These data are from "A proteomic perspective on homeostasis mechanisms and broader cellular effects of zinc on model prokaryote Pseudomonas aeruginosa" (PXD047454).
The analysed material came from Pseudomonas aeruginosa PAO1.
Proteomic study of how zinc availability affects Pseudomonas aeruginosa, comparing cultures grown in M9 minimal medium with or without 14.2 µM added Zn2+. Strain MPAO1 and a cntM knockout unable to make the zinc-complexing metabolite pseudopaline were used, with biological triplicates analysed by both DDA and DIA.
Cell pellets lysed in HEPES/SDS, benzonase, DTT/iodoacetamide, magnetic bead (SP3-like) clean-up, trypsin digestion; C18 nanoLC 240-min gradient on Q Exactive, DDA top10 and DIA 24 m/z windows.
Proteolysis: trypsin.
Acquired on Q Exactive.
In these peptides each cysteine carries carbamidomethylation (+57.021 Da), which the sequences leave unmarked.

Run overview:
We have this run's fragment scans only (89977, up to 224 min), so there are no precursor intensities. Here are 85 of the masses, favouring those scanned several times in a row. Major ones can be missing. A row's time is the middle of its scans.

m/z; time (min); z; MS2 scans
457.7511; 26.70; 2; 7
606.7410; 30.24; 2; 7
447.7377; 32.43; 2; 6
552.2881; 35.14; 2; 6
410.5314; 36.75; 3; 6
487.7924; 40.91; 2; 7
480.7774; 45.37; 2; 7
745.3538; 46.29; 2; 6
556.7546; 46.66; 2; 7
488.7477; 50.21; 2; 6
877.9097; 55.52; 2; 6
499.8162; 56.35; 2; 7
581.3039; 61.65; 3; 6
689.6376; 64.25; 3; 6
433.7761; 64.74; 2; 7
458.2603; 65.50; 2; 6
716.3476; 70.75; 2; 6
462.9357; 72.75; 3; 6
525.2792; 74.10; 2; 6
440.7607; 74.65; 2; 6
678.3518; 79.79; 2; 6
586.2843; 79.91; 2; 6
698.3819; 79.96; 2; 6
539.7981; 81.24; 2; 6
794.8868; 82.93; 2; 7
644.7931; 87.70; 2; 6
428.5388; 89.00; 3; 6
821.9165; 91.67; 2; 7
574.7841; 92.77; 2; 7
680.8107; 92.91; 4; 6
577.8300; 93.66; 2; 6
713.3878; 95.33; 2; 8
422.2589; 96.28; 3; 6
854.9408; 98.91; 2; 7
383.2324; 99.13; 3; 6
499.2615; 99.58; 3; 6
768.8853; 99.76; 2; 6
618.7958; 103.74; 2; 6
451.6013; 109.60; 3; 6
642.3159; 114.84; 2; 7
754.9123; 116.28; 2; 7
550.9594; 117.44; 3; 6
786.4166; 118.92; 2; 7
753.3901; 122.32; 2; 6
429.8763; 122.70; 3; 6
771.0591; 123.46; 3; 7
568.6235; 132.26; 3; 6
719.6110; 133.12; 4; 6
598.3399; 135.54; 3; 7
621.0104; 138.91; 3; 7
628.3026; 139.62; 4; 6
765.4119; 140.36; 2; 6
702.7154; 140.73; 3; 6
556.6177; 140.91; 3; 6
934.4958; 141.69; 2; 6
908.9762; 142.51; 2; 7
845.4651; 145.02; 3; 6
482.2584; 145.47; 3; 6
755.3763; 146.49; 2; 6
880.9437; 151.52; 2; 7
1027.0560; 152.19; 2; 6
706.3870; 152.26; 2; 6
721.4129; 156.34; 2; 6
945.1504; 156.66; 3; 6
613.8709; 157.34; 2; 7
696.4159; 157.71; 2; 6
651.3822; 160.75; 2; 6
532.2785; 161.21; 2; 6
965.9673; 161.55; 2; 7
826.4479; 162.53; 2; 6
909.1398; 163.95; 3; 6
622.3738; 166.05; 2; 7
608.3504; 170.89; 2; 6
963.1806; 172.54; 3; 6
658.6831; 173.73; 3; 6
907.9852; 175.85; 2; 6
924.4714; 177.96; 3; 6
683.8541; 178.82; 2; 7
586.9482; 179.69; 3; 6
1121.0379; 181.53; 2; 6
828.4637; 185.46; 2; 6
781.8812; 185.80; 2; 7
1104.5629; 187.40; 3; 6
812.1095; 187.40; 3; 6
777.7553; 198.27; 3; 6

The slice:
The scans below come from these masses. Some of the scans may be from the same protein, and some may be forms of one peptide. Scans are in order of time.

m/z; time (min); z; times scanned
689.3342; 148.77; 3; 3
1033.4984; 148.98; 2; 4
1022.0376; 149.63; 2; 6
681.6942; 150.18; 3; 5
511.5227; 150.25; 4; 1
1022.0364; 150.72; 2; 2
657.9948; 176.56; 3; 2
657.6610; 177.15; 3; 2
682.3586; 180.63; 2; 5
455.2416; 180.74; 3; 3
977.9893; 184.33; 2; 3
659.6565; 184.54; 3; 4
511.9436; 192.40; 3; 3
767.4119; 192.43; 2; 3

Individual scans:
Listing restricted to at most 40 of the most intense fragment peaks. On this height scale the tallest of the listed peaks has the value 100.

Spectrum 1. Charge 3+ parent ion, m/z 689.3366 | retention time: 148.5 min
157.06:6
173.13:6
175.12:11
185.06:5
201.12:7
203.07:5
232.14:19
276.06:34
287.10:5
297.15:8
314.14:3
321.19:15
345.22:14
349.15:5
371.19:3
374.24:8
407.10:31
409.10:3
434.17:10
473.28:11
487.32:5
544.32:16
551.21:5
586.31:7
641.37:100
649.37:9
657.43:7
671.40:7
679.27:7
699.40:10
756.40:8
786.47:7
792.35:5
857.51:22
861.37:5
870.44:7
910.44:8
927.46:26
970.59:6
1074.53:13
Sequences that fit:
#1 SDYGQQLSLFGNDPAQIGR - 0.99
Fragment ions: 173.13 (internal LS-CO); 175.12 (y1); 185.06 (b2-H2O); 201.12 (internal LS); 203.07 (b2); 232.14 (y2); 287.10 (internal GND); 297.15 (internal PAQ); 314.14 (internal GQQ); 321.19 (y6++); 345.22 (y3); 349.15 (internal YGQ); 434.17 (internal FGND); 473.28 (y4); 544.32 (y5); 551.21 (b5); 641.37 (y6); 679.27 (b6); 756.40 (y7); 792.35 (b7); 861.37 (b8-H2O); 870.44 (y8); 910.44 (y9-NH3); 927.46 (y9); 1074.53 (y10)
Looks chimeric with: CDMIAEGIIGAVK, 2+, precursor 688.85. Ions: 276.06 (b2); 374.24 (y4); 407.10 (b3); 487.32 (y5); 657.43 (y7); 786.47 (y8); 857.51 (y9); 970.59 (y10)

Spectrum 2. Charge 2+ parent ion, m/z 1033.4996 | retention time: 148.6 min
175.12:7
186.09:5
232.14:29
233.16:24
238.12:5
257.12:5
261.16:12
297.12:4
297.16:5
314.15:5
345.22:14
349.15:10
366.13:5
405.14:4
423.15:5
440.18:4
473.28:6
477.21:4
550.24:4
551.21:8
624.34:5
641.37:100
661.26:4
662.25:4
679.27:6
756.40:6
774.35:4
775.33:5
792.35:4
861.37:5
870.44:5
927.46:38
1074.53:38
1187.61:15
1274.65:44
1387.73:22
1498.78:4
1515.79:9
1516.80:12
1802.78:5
The same neutral mass as scan 1, in a different charge state and at about the same time. Shared peaks include that scan's y2, y3, y4, y6, y7, y8, y9 and y10.
Sequences that fit:
#1 SDYGQQLSLFGNDPAQIGR - 0.99
Fragment ions: 175.12 (y1); 186.09 (internal GQ); 232.14 (y2); 233.16 (internal LF-CO); 257.12 (internal QQ); 261.16 (internal LF); 297.16 (internal PAQ); 314.15 (internal GQQ); 345.22 (y3); 349.15 (internal YGQ); 366.13 (b3); 405.14 (b4-H2O); 423.15 (b4); 473.28 (y4); 477.21 (internal YGQQ); 551.21 (b5); 624.34 (y6-NH3); 641.37 (y6); 661.26 (b6-H2O); 662.25 (b6-NH3); 679.27 (b6); 756.40 (y7); 774.35 (b7-H2O); 775.33 (b7-NH3); 792.35 (b7); 861.37 (b8-H2O); 870.44 (y8); 927.46 (y9); 1074.53 (y10); 1187.61 (y11); 1274.65 (y12); 1387.73 (y13); 1515.79 (y14); 1516.80 (y14 13C)

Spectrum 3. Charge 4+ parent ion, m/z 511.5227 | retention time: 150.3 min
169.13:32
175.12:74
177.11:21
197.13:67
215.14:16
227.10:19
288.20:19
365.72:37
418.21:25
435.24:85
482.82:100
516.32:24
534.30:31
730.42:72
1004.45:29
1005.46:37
Sequences that fit:
#1 LYHEEQFGPLVPVVPYR - 0.90
Fragment ions: 169.13 (internal VP-CO); 175.12 (y1); 197.13 (internal VP); 365.72 (y6++); 418.21 (y3-NH3); 435.24 (y3); 534.30 (y4); 730.42 (y6); 1004.45 (b8); 1005.46 (b8 13C)

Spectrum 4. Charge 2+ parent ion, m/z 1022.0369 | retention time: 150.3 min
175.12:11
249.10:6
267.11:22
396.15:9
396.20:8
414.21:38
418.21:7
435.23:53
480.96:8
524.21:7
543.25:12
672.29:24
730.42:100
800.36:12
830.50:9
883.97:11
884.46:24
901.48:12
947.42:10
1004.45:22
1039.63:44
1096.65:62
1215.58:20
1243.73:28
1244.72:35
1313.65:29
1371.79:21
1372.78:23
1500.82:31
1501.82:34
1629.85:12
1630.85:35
Same neutral mass as scan 3, at another charge and at about the same time. Shared peaks include that scan's b8, y1, y3 and y6.
Sequences that fit:
#1 LYHEEQFGPLVPVVPYR - 0.99
Fragment ions: 175.12 (y1); 249.10 (internal HE-H2O); 267.11 (internal HE); 396.15 (internal HEE); 396.20 (b3-H2O); 414.21 (b3); 418.21 (y3-NH3); 435.23 (y3); 543.25 (b4); 672.29 (b5); 730.42 (y6); 800.36 (b6); 883.97 (y15++); 947.42 (b7); 1004.45 (b8); 1039.63 (y9); 1096.65 (y10); 1243.73 (y11); 1244.72 (y11 13C); 1313.65 (b11); 1371.79 (y12); 1372.78 (y12 13C); 1500.82 (y13); 1501.82 (y13 13C); 1629.85 (y14)

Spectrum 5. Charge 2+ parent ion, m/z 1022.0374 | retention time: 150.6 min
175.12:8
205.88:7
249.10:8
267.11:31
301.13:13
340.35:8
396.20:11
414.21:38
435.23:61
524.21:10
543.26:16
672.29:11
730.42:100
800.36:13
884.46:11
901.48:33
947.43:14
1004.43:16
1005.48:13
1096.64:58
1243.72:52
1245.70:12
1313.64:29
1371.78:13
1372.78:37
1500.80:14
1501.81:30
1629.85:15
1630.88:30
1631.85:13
Same precursor as scan 4 and at about the same time. Recurring here: scan 4's y1, y3, y6, y10, y11, y12, y13 and y14.
Sequences that fit:
#1 LYHEEQFGPLVPVVPYR - 0.99
Fragment ions: 175.12 (y1); 249.10 (internal HE-H2O); 267.11 (internal HE); 301.13 (internal YH); 396.20 (b3-H2O); 414.21 (b3); 435.23 (y3); 524.21 (internal HEEQ); 543.26 (b4); 672.29 (b5); 730.42 (y6); 800.36 (b6); 947.43 (b7); 1004.43 (b8); 1096.64 (y10); 1243.72 (y11); 1313.64 (b11); 1371.78 (y12); 1500.80 (y13); 1629.85 (y14)

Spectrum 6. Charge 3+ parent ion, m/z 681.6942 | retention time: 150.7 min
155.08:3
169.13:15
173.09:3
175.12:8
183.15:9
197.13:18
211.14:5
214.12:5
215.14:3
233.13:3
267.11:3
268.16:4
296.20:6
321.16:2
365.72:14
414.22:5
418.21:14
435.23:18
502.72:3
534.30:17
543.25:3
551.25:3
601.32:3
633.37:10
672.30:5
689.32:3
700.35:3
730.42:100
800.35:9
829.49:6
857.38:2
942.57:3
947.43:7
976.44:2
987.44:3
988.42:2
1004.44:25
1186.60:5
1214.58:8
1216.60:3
The same neutral mass as scan 5, in a different charge state and at about the same time. Shared peaks include scan 5's b4, b5, b6, b7, b8, y1, y3 and y6.
Sequences that fit:
#1 LYHEEQFGPLVPVVPYR - 0.99
Fragment ions: 155.08 (internal GP); 169.13 (internal VP-CO); 175.12 (y1); 183.15 (internal PL-CO); 197.13 (internal VP); 211.14 (internal PL); 267.11 (internal HE); 268.16 (internal GPL); 296.20 (internal VPV); 321.16 (y2-NH3); 365.72 (y6++); 414.22 (b3); 418.21 (y3-NH3); 435.23 (y3); 502.72 (b8++); 534.30 (y4); 543.25 (b4); 551.25 (b9++); 633.37 (y5); 672.30 (b5); 730.42 (y6); 800.35 (b6); 829.49 (y7); 942.57 (y8); 947.43 (b7); 1004.44 (b8); 1214.58 (b10)

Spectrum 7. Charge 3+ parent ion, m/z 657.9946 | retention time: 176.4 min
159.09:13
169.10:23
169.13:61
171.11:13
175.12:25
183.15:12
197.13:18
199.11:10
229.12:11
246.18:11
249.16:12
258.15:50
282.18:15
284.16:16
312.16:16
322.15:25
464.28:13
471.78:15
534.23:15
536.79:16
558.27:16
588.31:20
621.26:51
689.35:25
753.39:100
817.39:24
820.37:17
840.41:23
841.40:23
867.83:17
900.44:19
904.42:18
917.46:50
Sequences that fit:
#1 QSFFYPALLSPVSPDM[Oxidation]R via the M+1 peak - 0.90
Fragment ions: 175.12 (y1); 258.15 (y2-CH4SO); 282.18 (internal PAL); 284.16 (internal SPV); 322.15 (y2); 534.23 (y4); 621.26 (y5); 753.39 (y7-CH4SO); 817.39 (y7); 840.41 (y8-CH4SO); 904.42 (y8)

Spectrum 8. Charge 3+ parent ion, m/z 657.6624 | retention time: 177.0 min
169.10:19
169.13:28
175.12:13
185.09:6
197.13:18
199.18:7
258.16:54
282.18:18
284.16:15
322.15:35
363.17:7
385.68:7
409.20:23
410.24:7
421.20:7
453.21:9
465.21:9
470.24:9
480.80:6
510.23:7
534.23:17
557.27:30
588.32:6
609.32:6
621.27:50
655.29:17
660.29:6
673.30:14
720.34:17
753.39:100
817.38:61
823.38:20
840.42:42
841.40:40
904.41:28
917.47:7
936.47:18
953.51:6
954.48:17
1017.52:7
Sequences that fit:
#1 QSFFYPALLSPVSPDM[Oxidation]R - 0.99
Fragment ions: 169.10 (internal PA); 169.13 (internal PV-CO); 175.12 (y1); 185.09 (internal SP); 197.13 (internal PV); 258.16 (y2-CH4SO); 282.18 (internal PAL); 284.16 (internal SPV); 322.15 (y2); 363.17 (b3); 409.20 (y7++); 470.24 (y4-CH4SO); 510.23 (b4); 534.23 (y4); 557.27 (y5-CH4SO); 621.27 (y5); 655.29 (b5-H2O); 673.30 (b5); 720.34 (y6); 753.39 (y7-CH4SO); 817.38 (y7); 823.38 (b7-H2O); 840.42 (y8-CH4SO); 841.40 (b7); 904.41 (y8); 936.47 (b8-H2O); 954.48 (b8); 1017.52 (y9)

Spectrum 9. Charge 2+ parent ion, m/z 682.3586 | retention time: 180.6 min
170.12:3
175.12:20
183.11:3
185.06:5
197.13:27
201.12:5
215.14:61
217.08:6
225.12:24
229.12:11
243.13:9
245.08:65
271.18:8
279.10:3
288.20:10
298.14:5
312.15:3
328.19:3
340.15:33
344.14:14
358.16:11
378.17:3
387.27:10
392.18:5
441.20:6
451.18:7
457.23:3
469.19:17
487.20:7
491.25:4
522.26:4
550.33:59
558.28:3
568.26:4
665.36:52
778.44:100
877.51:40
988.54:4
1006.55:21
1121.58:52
Sequences that fit:
#1 ELDEVIDYVLR - 0.99
Fragment ions: 175.12 (y1); 201.12 (internal LD-CO); 215.14 (a2); 217.08 (internal DE-CO); 225.12 (b2-H2O); 229.12 (internal LD); 243.13 (b2); 245.08 (internal DE); 271.18 (y2-NH3); 279.10 (internal DY); 288.20 (y2); 328.19 (internal VID); 340.15 (b3-H2O); 344.14 (internal DEV); 358.16 (b3); 378.17 (internal DYV); 387.27 (y3); 392.18 (internal IDY); 457.23 (internal LDEV); 469.19 (b4-H2O); 487.20 (b4); 491.25 (internal VIDY); 550.33 (y4); 568.26 (b5-H2O); 665.36 (y5); 778.44 (y6); 877.51 (y7); 988.54 (y8-H2O); 1006.55 (y8); 1121.58 (y9)

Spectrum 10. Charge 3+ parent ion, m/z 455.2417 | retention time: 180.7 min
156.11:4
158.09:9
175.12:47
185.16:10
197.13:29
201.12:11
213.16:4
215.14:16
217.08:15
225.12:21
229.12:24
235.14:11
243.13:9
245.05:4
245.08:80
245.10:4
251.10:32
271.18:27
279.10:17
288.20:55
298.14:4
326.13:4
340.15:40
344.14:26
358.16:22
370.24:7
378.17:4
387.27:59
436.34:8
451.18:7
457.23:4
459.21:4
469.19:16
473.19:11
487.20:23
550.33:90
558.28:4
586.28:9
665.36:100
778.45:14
Same neutral mass as scan 9, at another charge and at about the same time. Shared peaks include that scan's b3, b4, y1, y2, y3, y4, y5 and y6.
Sequences that fit:
#1 ELDEVIDYVLR - 0.99
Fragment ions: 158.09 (y1-NH3); 175.12 (y1); 185.16 (internal VI-CO); 201.12 (internal LD-CO); 213.16 (internal VI); 215.14 (a2); 217.08 (internal DE-CO); 225.12 (b2-H2O); 229.12 (internal LD); 243.13 (b2); 245.08 (internal DE); 251.10 (internal DY-CO); 271.18 (y2-NH3); 279.10 (internal DY); 288.20 (y2); 326.13 (internal DEV-H2O); 340.15 (b3-H2O); 344.14 (internal DEV); 358.16 (b3); 370.24 (y3-NH3); 378.17 (internal DYV); 387.27 (y3); 457.23 (internal LDEV); 459.21 (a4); 469.19 (b4-H2O); 487.20 (b4); 550.33 (y4); 558.28 (a5); 586.28 (b5); 665.36 (y5); 778.45 (y6)

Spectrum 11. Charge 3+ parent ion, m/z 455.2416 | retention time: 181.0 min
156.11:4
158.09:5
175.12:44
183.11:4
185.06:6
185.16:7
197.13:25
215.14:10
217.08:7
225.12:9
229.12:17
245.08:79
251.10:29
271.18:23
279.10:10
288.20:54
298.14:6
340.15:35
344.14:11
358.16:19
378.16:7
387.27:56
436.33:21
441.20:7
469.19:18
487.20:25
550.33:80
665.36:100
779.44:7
Same precursor as scan 10 and at about the same time. Recurring here: that scan's b3, b4, y1, y2, y3, y4 and y5.
Sequences that fit:
#1 ELDEVIDYVLR - 0.99
Fragment ions: 158.09 (y1-NH3); 175.12 (y1); 215.14 (a2); 217.08 (internal DE-CO); 225.12 (b2-H2O); 229.12 (internal LD); 245.08 (internal DE); 251.10 (internal DY-CO); 271.18 (y2-NH3); 279.10 (internal DY); 288.20 (y2); 340.15 (b3-H2O); 344.14 (internal DEV); 358.16 (b3); 378.16 (internal DYV); 387.27 (y3); 469.19 (b4-H2O); 487.20 (b4); 550.33 (y4); 665.36 (y5)

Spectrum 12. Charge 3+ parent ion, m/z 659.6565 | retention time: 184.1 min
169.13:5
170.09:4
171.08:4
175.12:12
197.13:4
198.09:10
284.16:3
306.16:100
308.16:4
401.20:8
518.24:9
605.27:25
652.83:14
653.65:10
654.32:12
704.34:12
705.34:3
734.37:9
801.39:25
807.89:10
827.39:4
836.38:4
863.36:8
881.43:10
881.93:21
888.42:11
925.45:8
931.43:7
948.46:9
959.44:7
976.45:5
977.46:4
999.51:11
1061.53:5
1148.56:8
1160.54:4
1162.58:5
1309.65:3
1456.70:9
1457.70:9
Sequences that fit: not identified

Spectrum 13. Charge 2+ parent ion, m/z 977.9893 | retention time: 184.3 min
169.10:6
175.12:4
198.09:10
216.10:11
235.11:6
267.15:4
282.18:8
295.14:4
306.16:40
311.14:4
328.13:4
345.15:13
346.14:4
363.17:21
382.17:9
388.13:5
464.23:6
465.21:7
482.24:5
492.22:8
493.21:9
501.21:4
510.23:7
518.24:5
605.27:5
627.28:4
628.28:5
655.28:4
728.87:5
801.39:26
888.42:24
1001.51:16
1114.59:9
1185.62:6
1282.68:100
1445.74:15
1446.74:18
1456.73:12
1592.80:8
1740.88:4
Against scan 8, the neutral mass is about 16.00 Da lighter. Recurring here: scan 8's b3, b4 and y1. Moved by the same mass: scan 8's y2 to 306.16, y4 to 518.24, y5 to 605.27, y7 to 801.39, y8 to 888.42.
Sequences that fit:
#1 QSFFYPALLSPVSPDMR - 0.99
Fragment ions: 169.10 (internal PA); 175.12 (y1); 198.09 (b2-H2O); 216.10 (b2); 235.11 (internal SF); 267.15 (internal FF-CO); 282.18 (internal PAL); 295.14 (internal FF); 306.16 (y2); 311.14 (internal FY); 345.15 (b3-H2O); 346.14 (b3-NH3); 363.17 (b3); 382.17 (internal SFF); 482.24 (a4); 492.22 (b4-H2O); 493.21 (b4-NH3); 501.21 (y4-NH3); 510.23 (b4); 518.24 (y4); 605.27 (y5); 655.28 (b5-H2O); 801.39 (y7); 888.42 (y8); 1001.51 (y9); 1114.59 (y10); 1185.62 (y11); 1282.68 (y12); 1445.74 (y13); 1446.74 (y13 13C); 1592.80 (y14)

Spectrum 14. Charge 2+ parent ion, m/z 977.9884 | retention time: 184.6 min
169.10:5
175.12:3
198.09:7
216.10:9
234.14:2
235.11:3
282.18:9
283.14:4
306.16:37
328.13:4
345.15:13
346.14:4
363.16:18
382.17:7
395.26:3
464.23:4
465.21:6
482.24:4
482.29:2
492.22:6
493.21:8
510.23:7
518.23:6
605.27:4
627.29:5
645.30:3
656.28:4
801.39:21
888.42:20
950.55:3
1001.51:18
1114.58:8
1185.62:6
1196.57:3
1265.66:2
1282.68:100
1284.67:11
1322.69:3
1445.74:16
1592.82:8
Same precursor as scan 13 and at about the same time. The peaks in common include that scan's y7, y8, y9, y10, y11, y12, y13 and y14.
Sequences that fit:
#1 QSFFYPALLSPVSPDMR - 0.99
Fragment ions: 169.10 (internal PA); 175.12 (y1); 198.09 (b2-H2O); 216.10 (b2); 235.11 (internal SF); 282.18 (internal PAL); 306.16 (y2); 345.15 (b3-H2O); 346.14 (b3-NH3); 363.16 (b3); 382.17 (internal SFF); 395.26 (internal PALL); 482.24 (a4); 482.29 (internal PALLS); 492.22 (b4-H2O); 493.21 (b4-NH3); 510.23 (b4); 518.23 (y4); 605.27 (y5); 656.28 (b5-NH3); 801.39 (y7); 888.42 (y8); 1001.51 (y9); 1114.58 (y10); 1185.62 (y11); 1265.66 (y12-NH3); 1282.68 (y12); 1445.74 (y13); 1592.82 (y14)

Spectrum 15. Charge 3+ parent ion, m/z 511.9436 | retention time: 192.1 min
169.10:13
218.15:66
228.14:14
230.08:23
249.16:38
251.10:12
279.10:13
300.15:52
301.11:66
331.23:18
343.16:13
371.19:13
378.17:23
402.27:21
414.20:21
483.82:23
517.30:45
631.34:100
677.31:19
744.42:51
Sequences that fit:
#1 VDYLEGLLNDALAK - 0.99
Fragment ions: 218.15 (y2); 228.14 (internal LN); 230.08 (internal ND); 251.10 (internal DY-CO); 279.10 (internal DY); 300.15 (internal LEG); 301.11 (internal NDA); 331.23 (y3); 343.16 (internal LND); 378.17 (b3); 402.27 (y4); 414.20 (internal LNDA); 517.30 (y5); 631.34 (y6); 677.31 (b6); 744.42 (y7)

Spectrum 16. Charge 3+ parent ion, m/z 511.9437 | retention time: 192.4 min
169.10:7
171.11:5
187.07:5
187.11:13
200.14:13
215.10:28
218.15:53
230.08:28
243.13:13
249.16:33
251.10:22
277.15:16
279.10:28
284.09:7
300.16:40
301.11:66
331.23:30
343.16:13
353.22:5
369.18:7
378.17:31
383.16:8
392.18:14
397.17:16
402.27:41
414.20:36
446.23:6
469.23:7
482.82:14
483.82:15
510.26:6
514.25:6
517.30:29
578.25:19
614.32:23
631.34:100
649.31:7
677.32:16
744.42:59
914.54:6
Same precursor as scan 15 and at about the same time. Shared peaks include that scan's b3, b6, y2, y3, y4, y5, y6 and y7.
Sequences that fit:
#1 VDYLEGLLNDALAK - 0.99
Fragment ions: 171.11 (internal GL); 187.07 (internal EG); 187.11 (a2); 200.14 (y2-H2O); 215.10 (b2); 218.15 (y2); 230.08 (internal ND); 243.13 (internal LE); 249.16 (internal YL-CO); 251.10 (internal DY-CO); 277.15 (internal YL); 279.10 (internal DY); 300.16 (internal LEG); 301.11 (internal NDA); 331.23 (y3); 343.16 (internal LND); 378.17 (b3); 392.18 (internal DYL); 402.27 (y4); 414.20 (internal LNDA); 517.30 (y5); 614.32 (y6-NH3); 631.34 (y6); 677.32 (b6); 744.42 (y7); 914.54 (y9)

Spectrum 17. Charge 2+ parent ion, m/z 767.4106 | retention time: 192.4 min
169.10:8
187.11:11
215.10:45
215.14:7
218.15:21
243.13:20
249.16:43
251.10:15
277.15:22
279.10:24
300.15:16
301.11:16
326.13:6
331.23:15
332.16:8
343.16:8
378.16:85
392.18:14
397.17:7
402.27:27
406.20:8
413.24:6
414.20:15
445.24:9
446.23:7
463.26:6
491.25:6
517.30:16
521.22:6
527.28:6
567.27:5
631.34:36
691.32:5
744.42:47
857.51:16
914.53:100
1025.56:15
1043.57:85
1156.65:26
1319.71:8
The same neutral mass as scan 15, at another charge and at about the same time. Recurring here: scan 15's b3, y2, y3, y4, y5, y6 and y7.
Sequences that fit:
#1 VDYLEGLLNDALAK - 0.99
Fragment ions: 187.11 (a2); 215.10 (b2); 215.14 (internal LE-CO); 218.15 (y2); 243.13 (internal LE); 249.16 (internal YL-CO); 251.10 (internal DY-CO); 277.15 (internal YL); 279.10 (internal DY); 300.15 (internal LEG); 301.11 (internal NDA); 331.23 (y3); 343.16 (internal LND); 378.16 (b3); 392.18 (internal DYL); 402.27 (y4); 406.20 (internal YLE); 413.24 (internal LEGL); 414.20 (internal LNDA); 491.25 (b4); 517.30 (y5); 631.34 (y6); 744.42 (y7); 857.51 (y8); 914.53 (y9); 1025.56 (y10-H2O); 1043.57 (y10); 1156.65 (y11); 1319.71 (y12)

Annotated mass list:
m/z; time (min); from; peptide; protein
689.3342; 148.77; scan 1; SDYGQQLSLFGNDPAQIGR; Probable glyceraldehyde-3-phosphate dehydrogenase (Q9I1F5)
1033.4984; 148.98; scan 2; SDYGQQLSLFGNDPAQIGR; Probable glyceraldehyde-3-phosphate dehydrogenase (Q9I1F5)
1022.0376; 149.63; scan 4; LYHEEQFGPLVPVVPYR; Probable glyceraldehyde-3-phosphate dehydrogenase (Q9I1F5)
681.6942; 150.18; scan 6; LYHEEQFGPLVPVVPYR; Probable glyceraldehyde-3-phosphate dehydrogenase (Q9I1F5)
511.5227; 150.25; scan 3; LYHEEQFGPLVPVVPYR; Probable glyceraldehyde-3-phosphate dehydrogenase (Q9I1F5)
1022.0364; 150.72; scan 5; LYHEEQFGPLVPVVPYR; Probable glyceraldehyde-3-phosphate dehydrogenase (Q9I1F5)
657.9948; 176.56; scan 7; QSFFYPALLSPVSPDM[Oxidation]R via the M+1 peak; Probable glyceraldehyde-3-phosphate dehydrogenase (Q9I1F5)
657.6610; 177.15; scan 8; QSFFYPALLSPVSPDM[Oxidation]R; Probable glyceraldehyde-3-phosphate dehydrogenase (Q9I1F5)
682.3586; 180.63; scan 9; ELDEVIDYVLR; Probable glyceraldehyde-3-phosphate dehydrogenase (Q9I1F5)
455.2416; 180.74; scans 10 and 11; ELDEVIDYVLR; Probable glyceraldehyde-3-phosphate dehydrogenase (Q9I1F5)
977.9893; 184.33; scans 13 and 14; QSFFYPALLSPVSPDMR; Probable glyceraldehyde-3-phosphate dehydrogenase (Q9I1F5)
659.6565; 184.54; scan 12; unknown; -
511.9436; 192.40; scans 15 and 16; VDYLEGLLNDALAK; Probable glyceraldehyde-3-phosphate dehydrogenase (Q9I1F5)
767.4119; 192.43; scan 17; VDYLEGLLNDALAK; Probable glyceraldehyde-3-phosphate dehydrogenase (Q9I1F5)

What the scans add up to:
- Scans 1, 2, 3, 4, 5, 6, 7, 8, 9, 10, 11, 13, 14, 15, 16 and 17: 5 peptides of Probable glyceraldehyde-3-phosphate dehydrogenase (PA2323, Q9I1F5). These scans cover residues 368-381 and 395-458 of its 541 residues.